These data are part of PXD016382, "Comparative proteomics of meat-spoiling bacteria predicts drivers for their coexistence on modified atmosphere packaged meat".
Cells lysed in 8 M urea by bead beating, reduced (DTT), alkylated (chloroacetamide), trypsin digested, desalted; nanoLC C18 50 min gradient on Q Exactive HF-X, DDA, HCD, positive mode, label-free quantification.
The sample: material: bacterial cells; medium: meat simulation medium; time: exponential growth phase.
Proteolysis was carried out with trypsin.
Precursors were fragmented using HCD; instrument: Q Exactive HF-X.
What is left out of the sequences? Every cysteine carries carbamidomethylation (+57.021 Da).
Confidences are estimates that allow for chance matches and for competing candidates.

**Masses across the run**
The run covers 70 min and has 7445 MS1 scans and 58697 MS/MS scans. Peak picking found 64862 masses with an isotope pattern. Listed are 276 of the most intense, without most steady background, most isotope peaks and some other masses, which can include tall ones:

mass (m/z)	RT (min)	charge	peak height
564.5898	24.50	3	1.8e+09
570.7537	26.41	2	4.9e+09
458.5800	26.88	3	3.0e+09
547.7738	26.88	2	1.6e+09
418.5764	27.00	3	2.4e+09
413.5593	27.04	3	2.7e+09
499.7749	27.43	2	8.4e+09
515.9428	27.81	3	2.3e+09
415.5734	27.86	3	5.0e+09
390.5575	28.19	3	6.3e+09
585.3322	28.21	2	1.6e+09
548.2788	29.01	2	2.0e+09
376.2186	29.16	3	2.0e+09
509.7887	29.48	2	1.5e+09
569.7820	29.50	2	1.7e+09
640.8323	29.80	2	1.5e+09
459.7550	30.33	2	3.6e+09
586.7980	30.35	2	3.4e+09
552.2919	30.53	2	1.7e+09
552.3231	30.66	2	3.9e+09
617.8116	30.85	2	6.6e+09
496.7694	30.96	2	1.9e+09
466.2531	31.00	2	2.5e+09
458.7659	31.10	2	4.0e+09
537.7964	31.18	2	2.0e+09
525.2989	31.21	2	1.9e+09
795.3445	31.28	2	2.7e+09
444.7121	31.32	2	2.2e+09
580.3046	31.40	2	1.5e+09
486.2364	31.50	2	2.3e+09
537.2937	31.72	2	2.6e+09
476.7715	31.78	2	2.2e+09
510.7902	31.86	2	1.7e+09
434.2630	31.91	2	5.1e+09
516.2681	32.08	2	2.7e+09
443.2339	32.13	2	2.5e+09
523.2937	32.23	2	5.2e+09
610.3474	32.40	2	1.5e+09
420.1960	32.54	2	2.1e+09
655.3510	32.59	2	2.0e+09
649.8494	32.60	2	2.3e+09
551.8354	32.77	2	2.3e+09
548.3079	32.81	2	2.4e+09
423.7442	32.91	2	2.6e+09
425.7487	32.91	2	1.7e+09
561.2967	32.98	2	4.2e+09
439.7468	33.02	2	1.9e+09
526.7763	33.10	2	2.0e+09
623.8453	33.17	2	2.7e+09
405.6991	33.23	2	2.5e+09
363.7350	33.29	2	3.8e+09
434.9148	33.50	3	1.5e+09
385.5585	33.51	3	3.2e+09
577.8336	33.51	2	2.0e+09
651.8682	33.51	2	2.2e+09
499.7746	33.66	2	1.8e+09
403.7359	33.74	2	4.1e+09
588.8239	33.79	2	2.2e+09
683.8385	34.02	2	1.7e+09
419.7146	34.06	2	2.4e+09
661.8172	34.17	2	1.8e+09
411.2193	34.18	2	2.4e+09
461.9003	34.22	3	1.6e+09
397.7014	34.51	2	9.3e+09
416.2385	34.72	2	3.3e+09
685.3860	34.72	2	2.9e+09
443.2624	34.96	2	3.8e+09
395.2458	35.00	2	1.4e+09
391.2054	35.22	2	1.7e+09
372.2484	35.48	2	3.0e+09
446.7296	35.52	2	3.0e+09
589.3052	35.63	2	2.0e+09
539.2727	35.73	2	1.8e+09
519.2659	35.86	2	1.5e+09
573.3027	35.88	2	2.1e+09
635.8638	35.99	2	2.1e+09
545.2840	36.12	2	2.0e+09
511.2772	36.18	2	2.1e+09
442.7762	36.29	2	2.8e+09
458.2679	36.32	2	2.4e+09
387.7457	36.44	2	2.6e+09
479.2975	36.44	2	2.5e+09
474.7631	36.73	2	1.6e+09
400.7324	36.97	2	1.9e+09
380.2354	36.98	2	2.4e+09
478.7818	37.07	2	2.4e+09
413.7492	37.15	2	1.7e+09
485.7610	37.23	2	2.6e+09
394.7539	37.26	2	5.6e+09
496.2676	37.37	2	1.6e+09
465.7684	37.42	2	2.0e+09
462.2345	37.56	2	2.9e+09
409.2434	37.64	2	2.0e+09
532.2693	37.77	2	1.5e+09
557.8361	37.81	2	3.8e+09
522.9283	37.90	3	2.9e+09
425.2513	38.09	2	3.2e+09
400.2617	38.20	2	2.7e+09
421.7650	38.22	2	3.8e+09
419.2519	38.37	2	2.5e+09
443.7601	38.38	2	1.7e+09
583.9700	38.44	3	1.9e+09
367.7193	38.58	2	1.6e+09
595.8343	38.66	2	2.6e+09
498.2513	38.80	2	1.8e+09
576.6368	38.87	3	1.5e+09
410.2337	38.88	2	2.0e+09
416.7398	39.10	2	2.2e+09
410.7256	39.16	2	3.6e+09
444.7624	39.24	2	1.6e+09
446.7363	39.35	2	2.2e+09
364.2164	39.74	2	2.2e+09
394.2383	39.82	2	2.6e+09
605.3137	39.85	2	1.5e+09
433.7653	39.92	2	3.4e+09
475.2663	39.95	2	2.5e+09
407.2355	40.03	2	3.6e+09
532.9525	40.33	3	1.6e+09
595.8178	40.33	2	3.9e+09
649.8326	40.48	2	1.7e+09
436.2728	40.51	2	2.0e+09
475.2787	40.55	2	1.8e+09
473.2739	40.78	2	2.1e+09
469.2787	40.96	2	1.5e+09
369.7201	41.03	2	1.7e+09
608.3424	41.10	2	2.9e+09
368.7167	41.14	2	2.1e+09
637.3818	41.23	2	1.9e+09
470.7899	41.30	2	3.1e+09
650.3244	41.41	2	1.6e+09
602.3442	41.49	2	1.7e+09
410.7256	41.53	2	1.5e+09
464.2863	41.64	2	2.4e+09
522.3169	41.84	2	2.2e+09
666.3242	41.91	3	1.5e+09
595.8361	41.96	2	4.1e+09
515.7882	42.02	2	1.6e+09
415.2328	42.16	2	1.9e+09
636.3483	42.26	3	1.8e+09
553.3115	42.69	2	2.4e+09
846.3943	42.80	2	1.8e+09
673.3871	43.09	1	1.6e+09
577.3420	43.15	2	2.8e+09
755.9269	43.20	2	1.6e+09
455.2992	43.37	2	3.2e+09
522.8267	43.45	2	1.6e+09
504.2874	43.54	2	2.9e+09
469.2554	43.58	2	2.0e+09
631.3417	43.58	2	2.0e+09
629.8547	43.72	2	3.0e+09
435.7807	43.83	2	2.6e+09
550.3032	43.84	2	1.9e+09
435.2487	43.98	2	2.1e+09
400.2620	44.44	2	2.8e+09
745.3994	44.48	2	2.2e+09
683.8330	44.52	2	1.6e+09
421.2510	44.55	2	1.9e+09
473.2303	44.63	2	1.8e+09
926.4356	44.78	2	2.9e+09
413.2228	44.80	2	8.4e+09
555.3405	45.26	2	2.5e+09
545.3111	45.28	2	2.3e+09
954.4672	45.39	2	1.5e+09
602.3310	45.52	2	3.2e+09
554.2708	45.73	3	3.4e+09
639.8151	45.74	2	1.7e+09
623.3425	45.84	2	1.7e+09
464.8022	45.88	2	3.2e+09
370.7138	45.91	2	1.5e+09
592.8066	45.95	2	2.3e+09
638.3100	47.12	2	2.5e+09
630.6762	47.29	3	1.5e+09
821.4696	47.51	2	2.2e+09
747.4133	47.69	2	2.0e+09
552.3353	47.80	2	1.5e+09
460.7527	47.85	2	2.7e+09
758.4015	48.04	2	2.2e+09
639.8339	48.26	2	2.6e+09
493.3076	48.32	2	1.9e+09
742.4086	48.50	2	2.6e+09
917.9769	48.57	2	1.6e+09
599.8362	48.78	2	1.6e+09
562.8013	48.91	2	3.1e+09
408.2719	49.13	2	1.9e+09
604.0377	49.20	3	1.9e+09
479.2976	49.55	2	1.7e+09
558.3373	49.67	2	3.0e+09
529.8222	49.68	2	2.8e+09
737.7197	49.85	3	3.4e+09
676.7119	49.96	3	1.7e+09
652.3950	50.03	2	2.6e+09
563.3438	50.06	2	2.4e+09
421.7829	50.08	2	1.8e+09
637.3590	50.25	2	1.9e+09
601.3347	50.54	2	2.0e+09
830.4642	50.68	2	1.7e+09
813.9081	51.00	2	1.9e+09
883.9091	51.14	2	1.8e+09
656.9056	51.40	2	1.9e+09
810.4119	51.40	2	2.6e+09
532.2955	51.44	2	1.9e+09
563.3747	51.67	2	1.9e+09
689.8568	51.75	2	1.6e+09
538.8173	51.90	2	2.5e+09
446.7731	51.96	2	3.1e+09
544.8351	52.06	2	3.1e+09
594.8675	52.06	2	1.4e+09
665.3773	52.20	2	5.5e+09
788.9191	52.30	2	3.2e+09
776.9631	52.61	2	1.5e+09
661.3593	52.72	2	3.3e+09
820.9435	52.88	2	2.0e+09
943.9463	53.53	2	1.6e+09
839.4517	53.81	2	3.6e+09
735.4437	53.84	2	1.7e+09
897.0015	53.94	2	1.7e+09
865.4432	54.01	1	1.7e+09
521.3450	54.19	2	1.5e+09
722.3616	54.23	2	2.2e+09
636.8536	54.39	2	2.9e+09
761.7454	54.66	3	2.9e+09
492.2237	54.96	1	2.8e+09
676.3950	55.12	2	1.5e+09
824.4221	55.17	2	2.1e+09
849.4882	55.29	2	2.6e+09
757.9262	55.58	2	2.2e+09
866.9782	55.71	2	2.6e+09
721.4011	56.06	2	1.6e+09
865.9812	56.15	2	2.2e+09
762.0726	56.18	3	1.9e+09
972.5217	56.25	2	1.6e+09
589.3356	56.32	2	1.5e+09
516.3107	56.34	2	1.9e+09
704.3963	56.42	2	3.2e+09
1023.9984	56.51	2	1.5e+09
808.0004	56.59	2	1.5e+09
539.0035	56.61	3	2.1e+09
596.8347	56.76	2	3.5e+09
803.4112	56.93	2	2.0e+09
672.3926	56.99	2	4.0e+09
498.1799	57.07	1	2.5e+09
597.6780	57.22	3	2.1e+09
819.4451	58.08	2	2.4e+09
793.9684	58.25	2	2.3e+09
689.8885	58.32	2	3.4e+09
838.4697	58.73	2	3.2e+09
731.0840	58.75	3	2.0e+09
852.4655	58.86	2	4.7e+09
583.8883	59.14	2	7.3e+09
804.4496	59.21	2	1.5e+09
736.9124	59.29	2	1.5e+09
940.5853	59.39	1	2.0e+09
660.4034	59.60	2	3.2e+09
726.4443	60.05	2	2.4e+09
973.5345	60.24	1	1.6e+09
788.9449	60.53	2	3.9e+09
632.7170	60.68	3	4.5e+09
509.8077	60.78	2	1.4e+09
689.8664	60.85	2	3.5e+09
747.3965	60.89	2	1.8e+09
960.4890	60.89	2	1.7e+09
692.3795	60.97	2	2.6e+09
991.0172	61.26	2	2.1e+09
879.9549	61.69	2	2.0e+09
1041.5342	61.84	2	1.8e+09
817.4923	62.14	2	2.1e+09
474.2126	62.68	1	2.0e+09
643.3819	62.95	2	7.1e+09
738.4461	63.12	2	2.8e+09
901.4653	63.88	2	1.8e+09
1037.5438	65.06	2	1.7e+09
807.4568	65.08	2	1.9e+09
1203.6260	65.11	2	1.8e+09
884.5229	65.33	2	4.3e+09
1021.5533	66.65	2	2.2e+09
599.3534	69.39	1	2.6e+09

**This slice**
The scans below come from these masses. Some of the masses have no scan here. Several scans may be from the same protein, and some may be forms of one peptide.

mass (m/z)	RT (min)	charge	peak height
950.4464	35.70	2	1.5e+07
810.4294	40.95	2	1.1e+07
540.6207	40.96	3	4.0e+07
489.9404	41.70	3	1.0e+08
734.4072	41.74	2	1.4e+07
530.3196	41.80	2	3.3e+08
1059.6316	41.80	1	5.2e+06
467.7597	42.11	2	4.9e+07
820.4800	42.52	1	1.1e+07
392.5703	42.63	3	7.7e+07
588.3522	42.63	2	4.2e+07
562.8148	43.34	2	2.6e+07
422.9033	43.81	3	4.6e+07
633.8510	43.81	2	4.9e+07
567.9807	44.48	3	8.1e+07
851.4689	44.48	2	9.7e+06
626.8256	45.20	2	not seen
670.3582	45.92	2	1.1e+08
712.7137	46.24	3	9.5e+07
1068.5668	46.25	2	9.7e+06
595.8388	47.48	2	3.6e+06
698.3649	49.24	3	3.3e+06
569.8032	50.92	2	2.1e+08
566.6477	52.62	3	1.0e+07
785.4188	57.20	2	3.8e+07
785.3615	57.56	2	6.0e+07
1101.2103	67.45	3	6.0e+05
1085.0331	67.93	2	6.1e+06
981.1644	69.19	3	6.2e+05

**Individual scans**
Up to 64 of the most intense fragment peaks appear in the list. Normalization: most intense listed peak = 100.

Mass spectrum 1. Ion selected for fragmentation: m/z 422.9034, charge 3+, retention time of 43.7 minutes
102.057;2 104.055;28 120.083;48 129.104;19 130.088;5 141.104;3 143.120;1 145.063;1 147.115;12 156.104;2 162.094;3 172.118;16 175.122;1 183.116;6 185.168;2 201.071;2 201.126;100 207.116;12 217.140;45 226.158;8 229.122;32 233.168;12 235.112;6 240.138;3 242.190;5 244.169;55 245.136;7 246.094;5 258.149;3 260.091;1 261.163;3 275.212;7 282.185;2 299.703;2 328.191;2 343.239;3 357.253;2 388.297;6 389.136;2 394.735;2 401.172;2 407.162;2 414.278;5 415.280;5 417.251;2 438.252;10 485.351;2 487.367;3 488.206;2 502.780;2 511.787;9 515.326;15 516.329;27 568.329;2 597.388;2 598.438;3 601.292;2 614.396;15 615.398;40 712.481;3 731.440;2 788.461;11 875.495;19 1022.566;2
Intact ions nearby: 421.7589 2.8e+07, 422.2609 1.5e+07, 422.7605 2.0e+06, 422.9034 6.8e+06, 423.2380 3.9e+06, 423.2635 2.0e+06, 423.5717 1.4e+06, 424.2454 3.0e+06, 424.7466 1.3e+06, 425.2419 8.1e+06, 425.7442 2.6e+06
Sequences that fit: {"MLFSGDEVLKK": "95%"}
From: ABC transporter ATP-binding protein (ykpA, A0A1D2KY73)
Fragment ions:
  147.115 y1
  275.212 y2
  388.297 y3
  487.367 y4
  731.440 y6
  788.461 y7
  394.735 y7 2+
  875.495 y8
  438.252 y8 2+
  1022.566 y9
  511.787 y9 2+
  568.329 y10 2+
  245.136 b2
  129.104 y1-H2O
  130.088 y1-NH3
  299.703 y5-H2O 2+
  502.780 y9-H2O 2+
  217.140 a2
  260.091 int(SGD)
  389.136 int(SGDE)
  401.172 int(GDEV)
  407.162 int(FSGD)
  102.057 immonium E
  104.055 immonium M
  120.083 immonium F
Probable second peptide in the scan: DLVTGLPK (2+), giving b2 229.122, y2 244.169, b3 328.191, y3 357.253, y4 414.278, y5 515.326, y6 614.396

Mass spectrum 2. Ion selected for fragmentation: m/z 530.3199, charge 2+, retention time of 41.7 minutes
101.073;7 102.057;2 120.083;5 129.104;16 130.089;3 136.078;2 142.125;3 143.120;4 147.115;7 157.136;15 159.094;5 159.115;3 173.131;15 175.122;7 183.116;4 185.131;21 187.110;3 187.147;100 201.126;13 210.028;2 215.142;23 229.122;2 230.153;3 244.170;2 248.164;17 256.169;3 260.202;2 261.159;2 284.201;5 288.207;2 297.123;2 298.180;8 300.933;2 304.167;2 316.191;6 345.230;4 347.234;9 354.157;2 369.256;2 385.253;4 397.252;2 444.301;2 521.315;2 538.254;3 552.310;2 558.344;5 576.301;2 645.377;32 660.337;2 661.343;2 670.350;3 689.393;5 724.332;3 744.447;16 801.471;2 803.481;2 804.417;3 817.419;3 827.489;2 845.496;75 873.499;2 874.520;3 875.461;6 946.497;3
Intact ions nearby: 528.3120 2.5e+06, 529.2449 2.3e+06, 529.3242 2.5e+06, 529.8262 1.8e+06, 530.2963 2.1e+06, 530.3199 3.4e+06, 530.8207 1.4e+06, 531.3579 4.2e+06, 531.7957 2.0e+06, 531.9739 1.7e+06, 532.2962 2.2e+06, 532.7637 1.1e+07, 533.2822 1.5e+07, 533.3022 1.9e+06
Sequences that fit: {"TITVSNVGLR": "99%"}
From: ABC transporter ATP-binding protein (ykpA, A0A1D2KY73)
Fragment ions:
  175.122 y1
  288.207 y2
  345.230 y3
  444.301 y4
  558.344 y5
  645.377 y6
  744.447 y7
  845.496 y8
  215.142 b2
  316.191 b3
  827.489 y8-H2O
  298.180 b3-H2O
  397.252 b4-H2O
  187.147 a2
  521.315 p-H2O 2+
  159.115 int(VS-CO)
  173.131 int(TV-CO)
  183.116 int(TV-H2O)
  187.110 int(VS)
  201.126 int(TV)
Probable second peptide in the scan: LAADLSDLNK (2+), giving y1 147.115, b2 185.131, b3 256.169, y2 261.159, y6 689.393, y7 804.417, y8 875.461, y9 946.497

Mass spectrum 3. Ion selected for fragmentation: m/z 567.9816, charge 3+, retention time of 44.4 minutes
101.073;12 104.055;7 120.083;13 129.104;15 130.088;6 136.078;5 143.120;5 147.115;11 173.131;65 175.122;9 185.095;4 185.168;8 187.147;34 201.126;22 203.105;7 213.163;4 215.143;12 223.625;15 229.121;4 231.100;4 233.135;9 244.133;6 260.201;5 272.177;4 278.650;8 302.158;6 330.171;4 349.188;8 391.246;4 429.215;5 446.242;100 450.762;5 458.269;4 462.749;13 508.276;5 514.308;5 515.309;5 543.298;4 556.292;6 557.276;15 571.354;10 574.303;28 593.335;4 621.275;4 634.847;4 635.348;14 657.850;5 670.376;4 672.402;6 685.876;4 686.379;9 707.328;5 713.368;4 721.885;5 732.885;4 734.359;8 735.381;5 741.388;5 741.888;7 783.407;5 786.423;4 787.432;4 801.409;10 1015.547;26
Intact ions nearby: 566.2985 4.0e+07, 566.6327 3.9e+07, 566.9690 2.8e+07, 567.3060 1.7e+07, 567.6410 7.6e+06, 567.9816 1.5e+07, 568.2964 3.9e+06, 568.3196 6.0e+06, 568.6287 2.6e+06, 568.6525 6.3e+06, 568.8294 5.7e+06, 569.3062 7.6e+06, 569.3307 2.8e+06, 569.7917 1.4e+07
Sequences that fit: {"TLDKITLDDIQPSSR": "99%"}
From: ABC transporter ATP-binding protein (ykpA, A0A1D2KY73)
Fragment ions:
  175.122 y1
  349.188 y3
  446.242 y4
  223.625 y4 2+
  574.303 y5
  215.143 b2
  330.171 b3
  458.269 b4
  571.354 b5
  672.402 b6
  450.762 b8 2+
  1015.547 b9
  508.276 b9 2+
  429.215 y4-NH3
  556.292 y5-H2O
  557.276 y5-NH3
  278.650 y5-H2O 2+
  187.147 a2
  185.095 int(PS)
  201.126 int(LD-CO)
  229.121 int(LD)
  244.133 int(DK)
  101.073 immonium Q

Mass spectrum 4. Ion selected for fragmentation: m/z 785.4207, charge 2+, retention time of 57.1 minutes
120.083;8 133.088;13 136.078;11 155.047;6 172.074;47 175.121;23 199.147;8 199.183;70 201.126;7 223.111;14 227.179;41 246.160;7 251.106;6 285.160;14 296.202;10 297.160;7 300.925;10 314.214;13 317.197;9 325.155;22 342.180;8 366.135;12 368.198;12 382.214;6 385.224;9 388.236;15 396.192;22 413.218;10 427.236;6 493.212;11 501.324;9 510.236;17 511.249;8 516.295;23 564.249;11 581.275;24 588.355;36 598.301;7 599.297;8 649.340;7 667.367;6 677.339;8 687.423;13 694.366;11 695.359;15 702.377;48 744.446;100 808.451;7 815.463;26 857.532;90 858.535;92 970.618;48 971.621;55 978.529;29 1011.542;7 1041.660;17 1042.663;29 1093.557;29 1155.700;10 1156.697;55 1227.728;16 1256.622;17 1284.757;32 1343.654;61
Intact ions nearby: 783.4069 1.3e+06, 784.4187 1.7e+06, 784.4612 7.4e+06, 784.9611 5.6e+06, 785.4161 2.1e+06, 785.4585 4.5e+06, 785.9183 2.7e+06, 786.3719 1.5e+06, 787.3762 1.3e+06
Sequences that fit: {"ILSYDYLWNQVR": "99%"}
From: Peptidase M16 (CNY62_03405, A0A1D2KBB4)
Fragment ions:
  175.121 y1
  516.295 y4
  702.377 y5
  815.463 y6
  978.529 y7
  1093.557 y8
  1256.622 y9
  1343.654 y10
  227.179 b2
  314.214 b3
  385.224 y3-NH3
  296.202 b3-H2O
  199.183 a2
  366.135 int(SYD)
  136.078 immonium Y
Probable second peptide in the scan: GNLGANAILGVSIAAAR (2+), giving b2 172.074, y2 246.160, b3 285.160, y3 317.197, b4 342.180, y4 388.236, b5 413.218, y5 501.324, y6 588.355, b7 598.301, y7 687.423, y8 744.446, y9 857.532, y10 970.618, y11 1041.660, y12 1155.700

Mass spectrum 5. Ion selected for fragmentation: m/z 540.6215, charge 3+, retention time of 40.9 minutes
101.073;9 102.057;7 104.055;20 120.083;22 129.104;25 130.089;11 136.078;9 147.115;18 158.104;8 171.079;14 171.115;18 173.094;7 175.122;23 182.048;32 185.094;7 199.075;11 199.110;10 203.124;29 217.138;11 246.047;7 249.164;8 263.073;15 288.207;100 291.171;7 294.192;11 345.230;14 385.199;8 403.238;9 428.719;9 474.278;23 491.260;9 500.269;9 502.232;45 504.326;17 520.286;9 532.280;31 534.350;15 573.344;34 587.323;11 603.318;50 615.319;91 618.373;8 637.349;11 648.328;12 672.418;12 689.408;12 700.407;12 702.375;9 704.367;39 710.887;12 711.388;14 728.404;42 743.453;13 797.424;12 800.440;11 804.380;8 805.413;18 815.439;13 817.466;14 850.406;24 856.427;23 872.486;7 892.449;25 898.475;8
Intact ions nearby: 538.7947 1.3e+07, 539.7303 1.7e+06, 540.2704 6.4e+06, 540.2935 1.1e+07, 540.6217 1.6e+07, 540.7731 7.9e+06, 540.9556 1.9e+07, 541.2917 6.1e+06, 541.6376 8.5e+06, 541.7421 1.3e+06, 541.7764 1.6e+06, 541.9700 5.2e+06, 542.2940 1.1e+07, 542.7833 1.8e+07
Sequences that fit: {"TRDEILSTTAEDIR": "99%"}
From: Peptidase M16 (CNY62_03405, A0A1D2KBB4)
Fragment ions:
  175.122 y1
  288.207 y2
  403.238 y3
  532.280 y4
  603.318 y5
  704.367 y6
  805.413 y7
  892.449 y8
  502.232 b4
  615.319 b5
  728.404 b6
  815.439 b7
  797.424 b7-H2O
  898.475 b8-H2O
  500.269 b9-H2O 2+
  587.323 a5
  700.407 a6
  173.094 int(TA)
  102.057 immonium E
Probable second peptide in the scan: TPFTGDKEAVVEAVR (3+), giving b2 199.110, y3 345.230, y5 573.344, y6 672.418, y7 743.453

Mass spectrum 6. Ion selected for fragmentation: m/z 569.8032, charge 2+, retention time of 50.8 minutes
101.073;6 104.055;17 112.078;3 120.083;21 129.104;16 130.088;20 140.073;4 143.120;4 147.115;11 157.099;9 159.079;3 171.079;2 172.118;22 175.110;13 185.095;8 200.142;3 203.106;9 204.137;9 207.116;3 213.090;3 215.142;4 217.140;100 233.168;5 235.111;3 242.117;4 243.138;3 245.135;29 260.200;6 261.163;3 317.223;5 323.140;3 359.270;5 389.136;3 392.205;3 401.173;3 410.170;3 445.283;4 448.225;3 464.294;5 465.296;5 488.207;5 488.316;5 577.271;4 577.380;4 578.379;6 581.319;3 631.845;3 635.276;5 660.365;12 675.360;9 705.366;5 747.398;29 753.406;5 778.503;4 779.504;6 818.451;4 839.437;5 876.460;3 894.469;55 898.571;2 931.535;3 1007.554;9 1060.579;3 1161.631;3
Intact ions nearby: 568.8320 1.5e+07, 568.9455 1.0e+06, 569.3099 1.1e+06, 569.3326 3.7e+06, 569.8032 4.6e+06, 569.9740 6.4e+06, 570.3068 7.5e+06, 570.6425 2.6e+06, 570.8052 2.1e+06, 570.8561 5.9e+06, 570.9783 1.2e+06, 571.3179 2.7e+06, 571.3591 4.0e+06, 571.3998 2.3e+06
Against scan 1, this peptide measures about 128.10 Da lighter. Recurring here: scan 1's b2 and y1. Moved by the same mass: scan 1's y3 to 260.200 (y2 here), y4 to 359.270 (y3 here), y7 to 660.365 (y6 here), y8 to 747.398 (y7 here), y9 to 894.469 (y8 here).
Sequences that fit: {"MLFSGDEVLK": "99%"}
From: ABC transporter ATP-binding protein (ykpA, A0A1D2KY73)
Fragment ions:
  147.115 y1
  260.200 y2
  359.270 y3
  488.316 y4
  660.365 y6
  747.398 y7
  894.469 y8
  1007.554 y9
  245.135 b2
  392.205 b3
  129.104 y1-H2O
  130.088 y1-NH3
  876.460 y8-H2O
  217.140 a2
  207.116 int(FS-CO)
  233.168 int(LF-CO)
  235.111 int(FS)
  261.163 int(LF)
  389.136 int(SGDE)
  401.173 int(GDEV)
  104.055 immonium M
  120.083 immonium F
Probable second peptide in the scan: TTGVSTTELLKEWDK (3+), giving b2 203.106, y3 448.225, y4 577.271, y5 705.366, y6 818.451, y7 931.535, y8 1060.579, y9 1161.631

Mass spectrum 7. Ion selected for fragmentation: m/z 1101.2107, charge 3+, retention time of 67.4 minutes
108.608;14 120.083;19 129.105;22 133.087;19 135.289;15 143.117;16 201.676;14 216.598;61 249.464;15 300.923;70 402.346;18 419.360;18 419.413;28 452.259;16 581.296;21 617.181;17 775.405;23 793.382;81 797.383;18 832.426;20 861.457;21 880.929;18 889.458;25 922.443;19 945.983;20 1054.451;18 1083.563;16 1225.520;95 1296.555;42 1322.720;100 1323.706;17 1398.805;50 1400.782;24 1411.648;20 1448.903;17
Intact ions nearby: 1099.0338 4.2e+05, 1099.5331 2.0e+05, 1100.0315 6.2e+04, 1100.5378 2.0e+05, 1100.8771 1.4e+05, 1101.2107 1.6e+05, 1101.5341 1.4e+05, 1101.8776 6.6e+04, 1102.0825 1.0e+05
Sequences that fit: {"DDKVAFVGNDSSSSALLAILAGDMEPDEGTFK via the M+2 peak": "90%"}
From: ABC transporter ATP-binding protein (ykpA, A0A1D2KY73)
Fragment ions:
  452.259 y4
  581.296 y5
  793.382 y7
  1225.520 y11
  1296.555 y12
  775.405 b7
  832.426 b8
  797.383 b16 2+
  889.458 b18 2+
  945.983 b19 2+
  129.105 y1-H2O
  880.929 b18-NH3 2+
  120.083 immonium F

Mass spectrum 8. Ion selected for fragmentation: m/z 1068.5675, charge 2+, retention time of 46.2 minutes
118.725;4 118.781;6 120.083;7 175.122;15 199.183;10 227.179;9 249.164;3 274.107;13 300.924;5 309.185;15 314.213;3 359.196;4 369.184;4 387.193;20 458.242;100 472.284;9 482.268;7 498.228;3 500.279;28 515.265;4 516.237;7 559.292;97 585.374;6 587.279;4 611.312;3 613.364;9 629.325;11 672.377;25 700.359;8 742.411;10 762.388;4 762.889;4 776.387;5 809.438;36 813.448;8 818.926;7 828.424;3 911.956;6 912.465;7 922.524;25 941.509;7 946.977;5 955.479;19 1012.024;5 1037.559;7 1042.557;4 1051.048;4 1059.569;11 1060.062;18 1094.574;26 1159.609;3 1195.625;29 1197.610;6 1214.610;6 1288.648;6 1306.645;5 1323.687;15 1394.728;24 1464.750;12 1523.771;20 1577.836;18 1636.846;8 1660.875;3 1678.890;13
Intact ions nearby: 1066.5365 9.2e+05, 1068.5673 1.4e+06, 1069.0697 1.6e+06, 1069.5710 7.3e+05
Sequences that fit: {"ILSGEIEAQTGDIHITPGER": "99%"}
From: ABC transporter ATP-binding protein (ykpA, A0A1D2KY73)
Fragment ions:
  175.122 y1
  458.242 y4
  559.292 y5
  672.377 y6
  809.438 y7
  922.524 y8
  1037.559 y9
  1094.574 y10
  1195.625 y11
  1323.687 y12
  1394.728 y13
  1523.771 y14
  762.388 y14 2+
  1636.846 y15
  818.926 y15 2+
  911.956 y17 2+
  955.479 y18 2+
  1012.024 y19 2+
  227.179 b2
  314.213 b3
  500.279 b5
  613.364 b6
  742.411 b7
  813.448 b8
  941.509 b9
  1042.557 b10
  1214.610 b12
  1464.750 b14
  1577.836 b15
  1678.890 b16
  482.268 b5-H2O
  1660.875 b16-H2O
  199.183 a2
  472.284 a5
  1059.569 p-H2O 2+
  1060.062 p-NH3 2+
  274.107 int(SGE)
  387.193 int(LSGE)
  762.889 y14 2+ 13C
  912.465 y17 2+ 13C

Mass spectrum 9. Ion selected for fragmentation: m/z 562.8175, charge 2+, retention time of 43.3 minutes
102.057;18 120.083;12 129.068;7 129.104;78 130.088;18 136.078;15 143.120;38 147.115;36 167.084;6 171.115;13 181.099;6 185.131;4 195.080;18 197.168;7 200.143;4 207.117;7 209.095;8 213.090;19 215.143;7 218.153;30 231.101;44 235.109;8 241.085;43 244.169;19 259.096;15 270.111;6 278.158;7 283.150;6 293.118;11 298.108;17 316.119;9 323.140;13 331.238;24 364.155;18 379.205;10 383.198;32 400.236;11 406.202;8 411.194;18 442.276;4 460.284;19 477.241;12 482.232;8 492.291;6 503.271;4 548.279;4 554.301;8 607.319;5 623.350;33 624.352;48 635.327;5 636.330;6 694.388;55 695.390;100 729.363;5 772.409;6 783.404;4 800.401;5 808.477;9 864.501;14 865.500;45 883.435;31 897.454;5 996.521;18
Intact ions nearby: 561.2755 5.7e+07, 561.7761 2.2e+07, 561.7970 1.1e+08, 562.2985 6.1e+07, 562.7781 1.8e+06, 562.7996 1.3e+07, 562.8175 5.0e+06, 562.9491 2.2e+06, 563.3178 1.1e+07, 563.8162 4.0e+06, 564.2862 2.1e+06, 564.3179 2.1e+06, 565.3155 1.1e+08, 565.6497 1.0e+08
Sequences that fit: {"KLFEDITMK": "90%"}
From: ABC transporter ATP-binding protein (ykpA, A0A1D2KY73)
Fragment ions:
  147.115 y1
  278.158 y2
  379.205 y3
  492.291 y4
  607.319 y5
  883.435 y7
  996.521 y8
  129.104 y1-H2O
  130.088 y1-NH3
  554.301 p-NH3 2+
  102.057 immonium E
  120.083 immonium F
Probable second peptide in the scan: TRQDIDALGSLDPQR (3+), giving y3 400.236, b6 729.363, y7 772.409, b7 800.401

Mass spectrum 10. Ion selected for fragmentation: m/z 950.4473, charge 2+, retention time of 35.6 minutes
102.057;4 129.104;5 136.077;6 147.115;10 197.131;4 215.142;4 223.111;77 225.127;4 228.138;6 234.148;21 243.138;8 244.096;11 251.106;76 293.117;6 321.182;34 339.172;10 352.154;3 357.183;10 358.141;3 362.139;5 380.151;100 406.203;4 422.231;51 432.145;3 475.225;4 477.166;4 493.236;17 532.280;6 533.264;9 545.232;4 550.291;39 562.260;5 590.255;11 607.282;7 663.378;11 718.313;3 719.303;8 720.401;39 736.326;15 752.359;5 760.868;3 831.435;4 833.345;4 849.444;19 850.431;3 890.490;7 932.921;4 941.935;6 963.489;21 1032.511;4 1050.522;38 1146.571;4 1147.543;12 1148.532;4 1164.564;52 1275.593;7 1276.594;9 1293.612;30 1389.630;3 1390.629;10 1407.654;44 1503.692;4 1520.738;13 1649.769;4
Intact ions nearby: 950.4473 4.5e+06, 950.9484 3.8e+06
Sequences that fit: {"SYELNENSNEGLQTSSK": "99%"}
From: Peptidase M16 (CNY62_03405, A0A1D2KBB4)
Fragment ions:
  147.115 y1
  234.148 y2
  321.182 y3
  422.231 y4
  550.291 y5
  663.378 y6
  720.401 y7
  849.444 y8
  963.489 y9
  1050.522 y10
  1164.564 y11
  1293.612 y12
  1407.654 y13
  1520.738 y14
  760.868 y14 2+
  251.106 b2
  380.151 b3
  493.236 b4
  607.282 b5
  736.326 b6
  129.104 y1-H2O
  532.280 y5-H2O
  533.264 y5-NH3
  831.435 y8-H2O
  1032.511 y10-H2O
  1147.543 y11-NH3
  1275.593 y12-H2O
  1276.594 y12-NH3
  1390.629 y13-NH3
  752.359 y14-NH3 2+
  362.139 b3-H2O
  475.225 b4-H2O
  590.255 b5-NH3
  718.313 b6-H2O
  719.303 b6-NH3
  833.345 b7-NH3
  223.111 a2
  352.154 a3
  941.935 p-NH3 2+
  215.142 int(EL-CO)
  225.127 int(EL-H2O)
  228.138 int(LN)
  243.138 int(EL)
  244.096 int(NE)
  293.117 int(YE)
  339.172 int(ELN-H2O)
  357.183 int(ELN)
  358.141 int(NEN)
  406.203 int(YEL)
  102.057 immonium E
  136.077 immonium Y

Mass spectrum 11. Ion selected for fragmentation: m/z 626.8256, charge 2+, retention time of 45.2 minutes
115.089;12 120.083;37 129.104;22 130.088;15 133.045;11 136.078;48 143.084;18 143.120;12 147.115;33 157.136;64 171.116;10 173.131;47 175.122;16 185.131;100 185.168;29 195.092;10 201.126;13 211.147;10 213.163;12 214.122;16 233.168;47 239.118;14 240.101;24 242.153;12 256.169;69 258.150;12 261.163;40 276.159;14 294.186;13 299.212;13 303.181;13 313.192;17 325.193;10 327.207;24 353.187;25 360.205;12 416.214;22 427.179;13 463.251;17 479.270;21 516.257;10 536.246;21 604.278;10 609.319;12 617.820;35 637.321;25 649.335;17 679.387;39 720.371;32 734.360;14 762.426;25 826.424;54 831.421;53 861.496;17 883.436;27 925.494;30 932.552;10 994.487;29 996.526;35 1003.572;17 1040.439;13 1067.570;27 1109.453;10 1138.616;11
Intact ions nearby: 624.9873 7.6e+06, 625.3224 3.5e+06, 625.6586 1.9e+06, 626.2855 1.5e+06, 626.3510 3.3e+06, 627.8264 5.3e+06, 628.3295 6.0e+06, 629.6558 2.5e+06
Sequences that fit: {"QQLYAIMEEK": "99%"}
From: ABC transporter ATP-binding protein (ykpA, A0A1D2KY73)
Fragment ions:
  147.115 y1
  276.159 y2
  536.246 y4
  649.335 y5
  720.371 y6
  883.436 y7
  996.526 y8
  129.104 y1-H2O
  130.088 y1-NH3
  258.150 y2-H2O
  239.118 b2-H2O
  240.101 b2-NH3
  353.187 b3-NH3
  516.257 b4-NH3
  831.421 b7-NH3
  617.820 p-H2O 2+
  136.078 immonium Y

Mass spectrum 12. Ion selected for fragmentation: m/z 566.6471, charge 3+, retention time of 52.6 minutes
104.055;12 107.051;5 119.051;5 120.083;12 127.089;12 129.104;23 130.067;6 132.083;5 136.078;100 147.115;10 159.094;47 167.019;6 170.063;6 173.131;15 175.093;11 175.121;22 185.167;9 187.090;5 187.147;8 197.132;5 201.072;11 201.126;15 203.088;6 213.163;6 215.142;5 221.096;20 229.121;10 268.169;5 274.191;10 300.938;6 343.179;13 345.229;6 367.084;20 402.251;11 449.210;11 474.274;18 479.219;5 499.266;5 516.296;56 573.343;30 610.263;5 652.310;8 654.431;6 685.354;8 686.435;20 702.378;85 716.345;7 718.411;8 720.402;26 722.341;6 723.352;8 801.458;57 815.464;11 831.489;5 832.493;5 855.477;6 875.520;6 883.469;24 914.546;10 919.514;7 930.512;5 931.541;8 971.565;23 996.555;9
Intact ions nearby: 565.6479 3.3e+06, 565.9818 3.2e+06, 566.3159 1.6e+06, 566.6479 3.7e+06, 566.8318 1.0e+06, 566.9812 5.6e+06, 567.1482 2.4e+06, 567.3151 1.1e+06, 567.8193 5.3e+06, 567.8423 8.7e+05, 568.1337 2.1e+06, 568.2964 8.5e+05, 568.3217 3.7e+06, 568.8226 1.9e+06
Against scan 4, this peptide measures about 128.09 Da heavier. Shared peaks include scan 4's y1, y4, y5 and y6.
Sequences that fit: {"KILSYDYLWNQVR": "99%"}
From: Peptidase M16 (CNY62_03405, A0A1D2KBB4)
Fragment ions:
  175.121 y1
  274.191 y2
  402.251 y3
  516.296 y4
  702.378 y5
  815.464 y6
  720.402 b6
  883.469 b7
  996.555 b8
  499.266 y4-NH3
  685.354 y5-NH3
  343.179 y5-NH3 2+
  855.477 a7
  173.131 int(LS-CO)
  201.126 int(LS)
  479.219 int(LSYD)
  136.078 immonium Y
  159.094 immonium W

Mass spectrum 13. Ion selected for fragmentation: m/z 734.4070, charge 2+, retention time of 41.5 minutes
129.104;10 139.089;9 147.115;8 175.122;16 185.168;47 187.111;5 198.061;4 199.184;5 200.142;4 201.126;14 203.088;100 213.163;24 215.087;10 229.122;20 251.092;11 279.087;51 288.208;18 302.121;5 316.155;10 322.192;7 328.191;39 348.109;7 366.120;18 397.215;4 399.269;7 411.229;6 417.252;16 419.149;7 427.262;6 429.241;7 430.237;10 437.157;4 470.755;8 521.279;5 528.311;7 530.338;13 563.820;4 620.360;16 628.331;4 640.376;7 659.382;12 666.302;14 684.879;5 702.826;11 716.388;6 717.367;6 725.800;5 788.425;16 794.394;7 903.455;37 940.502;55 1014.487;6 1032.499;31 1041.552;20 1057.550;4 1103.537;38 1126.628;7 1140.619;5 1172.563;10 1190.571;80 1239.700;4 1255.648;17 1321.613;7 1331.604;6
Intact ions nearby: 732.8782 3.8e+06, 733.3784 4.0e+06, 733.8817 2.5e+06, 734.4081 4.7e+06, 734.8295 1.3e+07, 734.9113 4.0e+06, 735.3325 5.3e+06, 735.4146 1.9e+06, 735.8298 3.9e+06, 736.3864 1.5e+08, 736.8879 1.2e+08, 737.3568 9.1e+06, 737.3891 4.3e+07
Sequences that fit: {"VIDVTPGSFYNKK": "90%"}
From: ABC transporter ATP-binding protein (ykpA, A0A1D2KY73)
Fragment ions:
  147.115 y1
  940.502 y8
  470.755 y8 2+
  1041.552 y9
  521.279 y9 2+
  1140.619 y10
  1255.648 y11
  628.331 y11 2+
  213.163 b2
  328.191 b3
  427.262 b4
  528.311 b5
  129.104 y1-H2O
  185.168 a2
  399.269 a4
  316.155 int(DVT)
  429.241 int(IDVT)
  666.302 int(PGSFYN)
Probable second peptide in the scan: M(ox)MSAEDEEIELR (2+), giving y1 175.122, b2 279.087, y2 288.208, b3 366.120, y3 417.252, b4 437.157, y4 530.338, y5 659.382, y6 788.425, y7 903.455, y8 1032.499, y9 1103.537, y10 1190.571, y11 1321.613

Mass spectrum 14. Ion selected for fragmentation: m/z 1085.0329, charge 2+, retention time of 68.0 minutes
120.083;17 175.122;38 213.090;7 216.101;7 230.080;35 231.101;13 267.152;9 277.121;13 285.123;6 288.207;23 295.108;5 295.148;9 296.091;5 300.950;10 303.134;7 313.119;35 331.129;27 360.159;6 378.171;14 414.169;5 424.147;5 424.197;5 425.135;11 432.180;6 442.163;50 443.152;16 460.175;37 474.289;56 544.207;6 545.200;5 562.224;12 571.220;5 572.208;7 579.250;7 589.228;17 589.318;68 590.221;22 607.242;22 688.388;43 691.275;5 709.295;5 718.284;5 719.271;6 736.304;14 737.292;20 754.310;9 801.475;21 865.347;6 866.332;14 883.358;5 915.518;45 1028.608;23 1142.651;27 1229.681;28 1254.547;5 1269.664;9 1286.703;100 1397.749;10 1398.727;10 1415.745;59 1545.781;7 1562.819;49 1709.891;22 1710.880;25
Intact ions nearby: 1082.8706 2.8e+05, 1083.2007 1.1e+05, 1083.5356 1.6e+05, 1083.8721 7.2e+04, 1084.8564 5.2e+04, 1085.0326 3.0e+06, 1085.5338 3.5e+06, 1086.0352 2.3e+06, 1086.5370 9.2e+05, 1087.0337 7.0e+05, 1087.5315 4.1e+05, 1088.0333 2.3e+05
Sequences that fit: {"DNTEFFEGSNLNLVDWLR": "99%"}
From: ABC transporter ATP-binding protein (ykpA, A0A1D2KY73)
Fragment ions:
  175.122 y1
  288.207 y2
  474.289 y3
  589.318 y4
  688.388 y5
  801.475 y6
  915.518 y7
  1028.608 y8
  1142.651 y9
  1229.681 y10
  1286.703 y11
  1415.745 y12
  1562.819 y13
  1709.891 y14
  230.080 b2
  331.129 b3
  460.175 b4
  607.242 b5
  754.310 b6
  883.358 b7
  1254.547 b11
  1397.749 y12-H2O
  1398.727 y12-NH3
  1545.781 y13-NH3
  313.119 b3-H2O
  442.163 b4-H2O
  443.152 b4-NH3
  589.228 b5-H2O
  590.221 b5-NH3
  736.304 b6-H2O
  737.292 b6-NH3
  865.347 b7-H2O
  866.332 b7-NH3
  303.134 a3
  432.180 a4
  579.250 a5
  213.090 int(TE-H2O)
  216.101 int(NT)
  231.101 int(TE)
  267.152 int(FF-CO)
  277.121 int(EF)
  295.148 int(FF)
  360.159 int(TEF-H2O)
  378.171 int(TEF)
  120.083 immonium F
  1710.880 y14 13C

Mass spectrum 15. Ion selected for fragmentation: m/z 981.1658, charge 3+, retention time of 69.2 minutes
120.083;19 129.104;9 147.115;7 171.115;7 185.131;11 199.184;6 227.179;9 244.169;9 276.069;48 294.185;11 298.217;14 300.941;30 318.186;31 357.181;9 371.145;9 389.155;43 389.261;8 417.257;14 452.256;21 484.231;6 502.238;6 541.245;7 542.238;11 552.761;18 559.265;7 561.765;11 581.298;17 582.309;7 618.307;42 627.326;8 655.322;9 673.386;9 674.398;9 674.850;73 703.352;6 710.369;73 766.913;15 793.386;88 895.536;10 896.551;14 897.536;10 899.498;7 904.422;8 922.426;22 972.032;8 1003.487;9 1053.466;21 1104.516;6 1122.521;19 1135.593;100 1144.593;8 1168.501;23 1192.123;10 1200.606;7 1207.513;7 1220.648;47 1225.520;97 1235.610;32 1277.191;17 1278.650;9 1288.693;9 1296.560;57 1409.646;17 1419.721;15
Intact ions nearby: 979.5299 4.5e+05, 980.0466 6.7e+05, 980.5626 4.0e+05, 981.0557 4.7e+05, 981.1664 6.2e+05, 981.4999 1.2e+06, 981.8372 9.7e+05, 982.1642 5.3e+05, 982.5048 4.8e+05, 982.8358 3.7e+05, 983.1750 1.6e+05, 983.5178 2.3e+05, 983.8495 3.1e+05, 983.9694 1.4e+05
Sequences that fit: {"VAFVGNDSSSSALLAILAGDMEPDEGTFK": "90%"}
From: ABC transporter ATP-binding protein (ykpA, A0A1D2KY73)
Fragment ions:
  147.115 y1
  294.185 y2
  452.256 y4
  581.298 y5
  793.386 y7
  922.426 y8
  1053.466 y9
  1168.501 y10
  1225.520 y11
  1296.560 y12
  1409.646 y13
  171.115 b2
  318.186 b3
  417.257 b4
  703.352 b7
  1122.521 b12
  1235.610 b13
  1419.721 b15
  129.104 y1-H2O
  904.422 y8-H2O
  1207.513 y11-H2O
  1104.516 b12-H2O
  389.261 a4
  185.131 int(AL)
  199.184 int(LL-CO)
  227.179 int(LL)
  298.217 int(ALL)
  357.181 int(LAGD)
  120.083 immonium F

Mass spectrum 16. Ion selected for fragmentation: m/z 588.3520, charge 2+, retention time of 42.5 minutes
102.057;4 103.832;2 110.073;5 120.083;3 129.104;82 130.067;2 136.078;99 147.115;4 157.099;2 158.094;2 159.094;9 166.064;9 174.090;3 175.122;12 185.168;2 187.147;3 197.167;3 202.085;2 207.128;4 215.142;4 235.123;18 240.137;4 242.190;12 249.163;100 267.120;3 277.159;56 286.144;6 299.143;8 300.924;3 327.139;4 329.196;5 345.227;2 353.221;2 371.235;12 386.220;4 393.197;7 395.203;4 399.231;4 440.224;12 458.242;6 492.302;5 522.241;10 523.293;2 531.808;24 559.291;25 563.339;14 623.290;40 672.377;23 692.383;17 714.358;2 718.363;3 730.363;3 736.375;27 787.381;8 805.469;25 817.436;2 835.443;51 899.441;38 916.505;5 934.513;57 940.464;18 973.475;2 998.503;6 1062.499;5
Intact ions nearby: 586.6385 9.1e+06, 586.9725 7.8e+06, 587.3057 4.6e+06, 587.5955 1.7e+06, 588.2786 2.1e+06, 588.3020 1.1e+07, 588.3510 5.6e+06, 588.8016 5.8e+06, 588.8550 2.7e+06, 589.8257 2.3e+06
Sequences that fit: {"IKELEAFVAR": "99%"}
From: ABC transporter ATP-binding protein (ykpA, A0A1D2KY73)
Fragment ions:
  175.122 y1
  345.227 y3
  492.302 y4
  563.339 y5
  692.383 y6
  805.469 y7
  934.513 y8
  531.808 y9 2+
  242.190 b2
  371.235 b3
  158.094 y1-NH3
  916.505 y8-H2O
  523.293 y9-NH3 2+
  353.221 b3-H2O
  102.057 immonium E
  120.083 immonium F
Probable second peptide in the scan: LYYLTEAM(ox)R (2+), giving b2 277.159, y3 393.197, b3 440.224, y4 522.241, y5 623.290, y6 736.375, y7 899.441

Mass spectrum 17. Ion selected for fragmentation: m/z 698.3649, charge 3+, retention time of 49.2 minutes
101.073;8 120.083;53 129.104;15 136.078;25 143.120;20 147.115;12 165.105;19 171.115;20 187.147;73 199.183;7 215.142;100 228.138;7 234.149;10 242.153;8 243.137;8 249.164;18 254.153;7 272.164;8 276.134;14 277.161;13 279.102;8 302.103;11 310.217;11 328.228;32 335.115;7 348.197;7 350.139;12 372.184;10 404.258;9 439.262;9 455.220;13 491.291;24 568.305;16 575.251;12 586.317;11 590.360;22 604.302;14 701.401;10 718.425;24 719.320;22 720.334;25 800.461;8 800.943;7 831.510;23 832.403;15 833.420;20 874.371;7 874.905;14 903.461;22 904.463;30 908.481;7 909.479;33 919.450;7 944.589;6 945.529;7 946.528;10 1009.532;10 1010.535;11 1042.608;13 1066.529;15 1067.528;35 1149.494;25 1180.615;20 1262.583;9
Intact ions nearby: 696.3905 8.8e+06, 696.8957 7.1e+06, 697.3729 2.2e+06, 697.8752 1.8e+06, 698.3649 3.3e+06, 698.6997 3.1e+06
Sequences that fit: {"FQSDREVGN(deam)DILQVSGLSK": "85%"}
From: ABC transporter ATP-binding protein (ykpA, A0A1D2KY73)
Fragment ions:
  147.115 y1
  234.149 y2
  404.258 y4
  491.291 y5
  590.360 y6
  718.425 y7
  831.510 y8
  944.589 y9
  909.479 y17 2+
  276.134 b2
  919.450 b8
  1149.494 b10
  575.251 b10 2+
  1262.583 b11
  129.104 y1-H2O
  701.401 y7-NH3
  1042.608 y10-NH3
  101.073 immonium Q
  120.083 immonium F

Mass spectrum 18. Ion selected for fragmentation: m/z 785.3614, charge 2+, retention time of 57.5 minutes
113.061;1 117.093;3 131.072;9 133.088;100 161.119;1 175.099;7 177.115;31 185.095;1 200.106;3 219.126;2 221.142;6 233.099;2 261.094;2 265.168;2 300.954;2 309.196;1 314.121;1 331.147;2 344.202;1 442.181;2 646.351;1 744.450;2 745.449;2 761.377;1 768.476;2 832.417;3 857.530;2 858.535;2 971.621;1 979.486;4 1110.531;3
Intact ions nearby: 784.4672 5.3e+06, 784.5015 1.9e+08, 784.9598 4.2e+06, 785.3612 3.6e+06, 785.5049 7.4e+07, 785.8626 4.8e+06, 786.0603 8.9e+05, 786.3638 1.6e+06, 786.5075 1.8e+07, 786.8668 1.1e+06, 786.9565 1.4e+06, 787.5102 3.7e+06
Sequences that fit: {"EMAQMFADALEDAK": "90%"}
From: Peptidase M16 (CNY62_03405, A0A1D2KBB4)
Fragment ions:
  646.351 y6
  761.377 y7
  832.417 y8
  979.486 y9
  1110.531 y10
  261.094 b2
  314.121 b3-H2O
  442.181 b4-H2O
  233.099 a2

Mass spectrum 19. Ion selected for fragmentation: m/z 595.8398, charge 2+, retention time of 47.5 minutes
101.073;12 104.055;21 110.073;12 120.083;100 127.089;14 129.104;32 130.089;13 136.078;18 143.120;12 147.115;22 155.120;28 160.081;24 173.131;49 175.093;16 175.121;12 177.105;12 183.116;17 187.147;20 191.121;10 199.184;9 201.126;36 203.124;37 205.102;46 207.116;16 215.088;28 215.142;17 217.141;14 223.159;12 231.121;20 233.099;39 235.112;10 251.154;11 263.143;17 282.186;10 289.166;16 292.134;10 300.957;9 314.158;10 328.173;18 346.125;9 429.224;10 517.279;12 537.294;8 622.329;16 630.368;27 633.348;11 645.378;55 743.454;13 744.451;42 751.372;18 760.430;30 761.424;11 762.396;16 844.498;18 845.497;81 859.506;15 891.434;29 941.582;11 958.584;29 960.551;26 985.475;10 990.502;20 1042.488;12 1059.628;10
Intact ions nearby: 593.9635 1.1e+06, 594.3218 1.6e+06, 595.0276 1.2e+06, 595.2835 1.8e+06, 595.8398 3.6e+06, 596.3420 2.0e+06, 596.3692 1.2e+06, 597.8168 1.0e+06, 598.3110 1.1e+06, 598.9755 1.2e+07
Against scan 2, this peptide measures about 131.04 Da heavier. The peaks in common include scan 2's y1, y6, y7 and y8.
Sequences that fit: {"MTITVSNVGLR": "99%"}
From: ABC transporter ATP-binding protein (ykpA, A0A1D2KY73)
Fragment ions:
  175.121 y1
  645.378 y6
  744.451 y7
  845.497 y8
  958.584 y9
  1059.628 y10
  233.099 b2
  215.088 b2-H2O
  328.173 b3-H2O
  429.224 b4-H2O
  205.102 a2
  104.055 immonium M
Probable second peptide in the scan: FGSFEAFQEK (2+), giving y1 147.115, b3 292.134, y5 622.329, y6 751.372, y8 985.475

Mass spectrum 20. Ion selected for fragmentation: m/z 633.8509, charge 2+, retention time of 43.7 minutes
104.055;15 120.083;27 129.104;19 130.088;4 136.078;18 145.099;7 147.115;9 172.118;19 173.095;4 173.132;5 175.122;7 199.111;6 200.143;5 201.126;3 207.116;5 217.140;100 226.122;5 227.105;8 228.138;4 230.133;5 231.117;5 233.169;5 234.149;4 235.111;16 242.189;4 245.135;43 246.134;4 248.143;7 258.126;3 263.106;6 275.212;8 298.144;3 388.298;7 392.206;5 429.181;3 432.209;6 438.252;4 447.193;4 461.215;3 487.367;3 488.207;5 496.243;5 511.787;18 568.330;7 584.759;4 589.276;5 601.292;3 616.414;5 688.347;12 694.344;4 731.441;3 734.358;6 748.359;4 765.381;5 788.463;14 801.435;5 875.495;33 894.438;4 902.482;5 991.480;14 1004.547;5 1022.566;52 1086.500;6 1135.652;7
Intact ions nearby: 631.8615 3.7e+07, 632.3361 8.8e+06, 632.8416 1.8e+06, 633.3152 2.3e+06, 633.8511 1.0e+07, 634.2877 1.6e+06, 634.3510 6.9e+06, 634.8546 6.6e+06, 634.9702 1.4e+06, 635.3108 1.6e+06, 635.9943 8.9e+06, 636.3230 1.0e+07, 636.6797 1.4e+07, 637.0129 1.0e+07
The same neutral mass as scan 1, at another charge and at about the same time. Recurring here: scan 1's y4, y6, y7, y8, y8 2+, y9, y9 2+ and y10 2+.
Sequences that fit: {"MLFSGDEVLKK": "99%"}
From: ABC transporter ATP-binding protein (ykpA, A0A1D2KY73)
Fragment ions:
  147.115 y1
  275.212 y2
  388.298 y3
  487.367 y4
  616.414 y5
  731.441 y6
  788.463 y7
  875.495 y8
  438.252 y8 2+
  1022.566 y9
  511.787 y9 2+
  1135.652 y10
  568.330 y10 2+
  245.135 b2
  392.206 b3
  129.104 y1-H2O
  130.088 y1-NH3
  1004.547 y9-H2O
  217.140 a2
  207.116 int(FS-CO)
  235.111 int(FS)
  242.189 int(LK)
  104.055 immonium M
  120.083 immonium F

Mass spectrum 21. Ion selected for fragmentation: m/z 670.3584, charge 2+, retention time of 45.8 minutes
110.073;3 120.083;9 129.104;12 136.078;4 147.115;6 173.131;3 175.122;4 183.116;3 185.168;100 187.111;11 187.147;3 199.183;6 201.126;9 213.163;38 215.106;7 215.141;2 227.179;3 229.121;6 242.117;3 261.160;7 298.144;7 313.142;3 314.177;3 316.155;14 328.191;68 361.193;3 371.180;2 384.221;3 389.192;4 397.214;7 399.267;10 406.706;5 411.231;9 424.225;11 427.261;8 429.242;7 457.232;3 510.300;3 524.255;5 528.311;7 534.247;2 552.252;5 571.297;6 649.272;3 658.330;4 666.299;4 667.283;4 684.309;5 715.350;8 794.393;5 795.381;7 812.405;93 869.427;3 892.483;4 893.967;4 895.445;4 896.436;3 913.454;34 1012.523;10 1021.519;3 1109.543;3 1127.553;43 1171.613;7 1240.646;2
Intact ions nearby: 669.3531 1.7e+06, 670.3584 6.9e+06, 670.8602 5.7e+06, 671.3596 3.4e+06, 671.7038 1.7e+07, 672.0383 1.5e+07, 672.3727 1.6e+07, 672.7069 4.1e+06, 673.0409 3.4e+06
Relative to scan 13, this peptide measures about 128.10 Da lighter. The peaks in common include scan 13's b2, b3, b4, b5 and y1. Moved by the same mass, divided by the ion's charge: that scan's y8 to 812.405 (y7 here), y8 2+ to 406.706 (y7 2+ here), y9 to 913.454 (y8 here), y9 2+ to 457.232 (y8 2+ here), y10 to 1012.523 (y9 here).
Sequences that fit: {"VIDVTPGSFYNK": "99%"}
From: ABC transporter ATP-binding protein (ykpA, A0A1D2KY73)
Fragment ions:
  147.115 y1
  261.160 y2
  424.225 y3
  571.297 y4
  658.330 y5
  715.350 y6
  812.405 y7
  406.706 y7 2+
  913.454 y8
  457.232 y8 2+
  1012.523 y9
  1127.553 y10
  1240.646 y11
  213.163 b2
  328.191 b3
  427.261 b4
  528.311 b5
  129.104 y1-H2O
  794.393 y7-H2O
  795.381 y7-NH3
  895.445 y8-H2O
  896.436 y8-NH3
  1109.543 y10-H2O
  510.300 b5-H2O
  185.168 a2
  399.267 a4
  173.131 int(VT-CO)
  183.116 int(VT-H2O)
  187.111 int(DV-CO)
  201.126 int(VT)
  215.106 int(DV)
  229.121 int(ID)
  242.117 int(PGS)
  298.144 int(DVT-H2O)
  316.155 int(DVT)
  429.242 int(IDVT)
  552.252 int(PGSFY)
  666.299 int(PGSFYN)
  120.083 immonium F
  136.078 immonium Y

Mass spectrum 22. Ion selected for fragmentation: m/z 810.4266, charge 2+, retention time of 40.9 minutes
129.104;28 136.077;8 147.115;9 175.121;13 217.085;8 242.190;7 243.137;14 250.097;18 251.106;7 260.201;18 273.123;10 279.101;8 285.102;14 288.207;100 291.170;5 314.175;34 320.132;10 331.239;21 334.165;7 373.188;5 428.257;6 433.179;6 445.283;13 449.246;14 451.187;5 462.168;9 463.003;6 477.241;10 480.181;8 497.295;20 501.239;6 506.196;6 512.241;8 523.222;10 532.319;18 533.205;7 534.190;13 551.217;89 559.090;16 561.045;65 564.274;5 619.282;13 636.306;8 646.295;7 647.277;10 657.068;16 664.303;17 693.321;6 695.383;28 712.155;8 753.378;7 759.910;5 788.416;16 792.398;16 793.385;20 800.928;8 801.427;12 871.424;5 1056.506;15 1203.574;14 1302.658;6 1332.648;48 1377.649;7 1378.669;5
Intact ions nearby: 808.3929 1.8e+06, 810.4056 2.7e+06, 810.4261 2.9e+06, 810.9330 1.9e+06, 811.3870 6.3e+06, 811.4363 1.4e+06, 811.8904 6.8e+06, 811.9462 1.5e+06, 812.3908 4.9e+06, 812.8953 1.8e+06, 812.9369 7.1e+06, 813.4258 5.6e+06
Sequences that fit: {"TRDEILSTTAEDIR": "60%"}
From: Peptidase M16 (CNY62_03405, A0A1D2KBB4), if the peptide is right
Fragment ions:
  175.121 y1
  288.207 y2
  373.188 b3
  1332.648 b12

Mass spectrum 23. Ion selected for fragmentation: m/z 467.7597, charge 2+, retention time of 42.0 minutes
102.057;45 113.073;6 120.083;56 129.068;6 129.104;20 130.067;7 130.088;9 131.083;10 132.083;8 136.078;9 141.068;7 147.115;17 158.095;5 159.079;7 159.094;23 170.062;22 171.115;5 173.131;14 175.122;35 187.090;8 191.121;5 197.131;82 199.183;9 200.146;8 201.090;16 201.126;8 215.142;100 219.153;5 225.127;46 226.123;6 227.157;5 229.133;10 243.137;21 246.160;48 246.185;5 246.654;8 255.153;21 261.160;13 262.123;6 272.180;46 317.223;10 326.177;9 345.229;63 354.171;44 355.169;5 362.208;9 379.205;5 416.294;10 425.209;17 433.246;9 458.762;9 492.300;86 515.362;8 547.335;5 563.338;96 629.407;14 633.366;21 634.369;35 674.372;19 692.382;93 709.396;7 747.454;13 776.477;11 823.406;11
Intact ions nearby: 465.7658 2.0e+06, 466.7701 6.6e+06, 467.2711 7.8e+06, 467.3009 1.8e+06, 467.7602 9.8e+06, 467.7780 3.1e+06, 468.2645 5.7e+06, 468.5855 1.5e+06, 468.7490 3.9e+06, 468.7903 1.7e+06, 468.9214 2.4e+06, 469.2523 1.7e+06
Compared with scan 16, the neutral mass is about 241.18 Da lighter. Shared peaks include that scan's y1, y3, y4, y5 and y6.
Sequences that fit: {"ELEAFVAR": "99%"}
From: ABC transporter ATP-binding protein (ykpA, A0A1D2KY73)
Fragment ions:
  175.122 y1
  246.160 y2
  345.229 y3
  492.300 y4
  246.654 y4 2+
  563.338 y5
  692.382 y6
  243.137 b2
  158.095 y1-NH3
  229.133 y2-NH3
  674.372 y6-H2O
  225.127 b2-H2O
  354.171 b3-H2O
  425.209 b4-H2O
  102.057 a1
  215.142 a2
  171.115 int(VA)
  201.090 int(EA)
  120.083 immonium F
Probable second peptide in the scan: GTFNVVAVK (2+), giving y1 147.115, b2 159.079, y2 246.185, y3 317.223, y4 416.294, y5 515.362, y6 629.407, y7 776.477

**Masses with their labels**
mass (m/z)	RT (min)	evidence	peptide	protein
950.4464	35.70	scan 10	SYELNENSNEGLQTSSK	Peptidase M16 (A0A1D2KBB4)
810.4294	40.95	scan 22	TRDEILSTTAEDIR (uncertain)	Peptidase M16 (A0A1D2KBB4), if the peptide is right
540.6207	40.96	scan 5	TRDEILSTTAEDIR	Peptidase M16 (A0A1D2KBB4)
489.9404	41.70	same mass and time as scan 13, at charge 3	VIDVTPGSFYNKK	ykpA
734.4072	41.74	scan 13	VIDVTPGSFYNKK	ykpA
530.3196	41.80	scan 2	TITVSNVGLR	ykpA
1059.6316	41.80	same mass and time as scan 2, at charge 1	TITVSNVGLR	ykpA
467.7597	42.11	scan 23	ELEAFVAR	ykpA
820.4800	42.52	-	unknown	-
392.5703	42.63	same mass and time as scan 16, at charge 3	IKELEAFVAR	ykpA
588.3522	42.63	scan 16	IKELEAFVAR	ykpA
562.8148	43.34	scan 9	KLFEDITMK	ykpA
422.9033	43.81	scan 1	MLFSGDEVLKK	ykpA
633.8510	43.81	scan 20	MLFSGDEVLKK	ykpA
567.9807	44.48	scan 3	TLDKITLDDIQPSSR	ykpA
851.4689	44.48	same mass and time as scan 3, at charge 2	TLDKITLDDIQPSSR	ykpA
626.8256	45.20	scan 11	QQLYAIMEEK	ykpA
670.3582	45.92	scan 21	VIDVTPGSFYNK	ykpA
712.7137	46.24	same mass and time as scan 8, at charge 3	ILSGEIEAQTGDIHITPGER	ykpA
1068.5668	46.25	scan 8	ILSGEIEAQTGDIHITPGER	ykpA
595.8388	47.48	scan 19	MTITVSNVGLR	ykpA
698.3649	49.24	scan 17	FQSDREVGN(deam)DILQVSGLSK	ykpA
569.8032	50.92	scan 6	MLFSGDEVLK	ykpA
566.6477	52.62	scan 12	KILSYDYLWNQVR	Peptidase M16 (A0A1D2KBB4)
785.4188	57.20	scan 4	ILSYDYLWNQVR	Peptidase M16 (A0A1D2KBB4)
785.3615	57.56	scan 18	EMAQMFADALEDAK	Peptidase M16 (A0A1D2KBB4)
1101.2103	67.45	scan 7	DDKVAFVGNDSSSSALLAILAGDMEPDEGTFK via the M+2 peak	ykpA
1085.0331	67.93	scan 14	DNTEFFEGSNLNLVDWLR	ykpA
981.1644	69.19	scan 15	VAFVGNDSSSSALLAILAGDMEPDEGTFK	ykpA

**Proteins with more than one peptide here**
- Scans 1, 2, 3, 6, 7, 8, 9, 11, 13, 14, 15, 16, 17, 19, 20, 21 and 23: 16 peptides of ABC transporter ATP-binding protein (ykpA, A0A1D2KY73). These scans cover residues 1-11, 16-24, 47-66, 91-100, 263-272, 289-303, 310-328, 346-377, 390-407, 426-436 and 506-518 of its 529 residues.
- Scans 4, 5, 10, 12 and 18: 5 peptides of Peptidase M16 (CNY62_03405, A0A1D2KBB4). These scans cover residues 778-794, 820-832 and 924-951 of its 974 residues. Scan 22 may belong here too.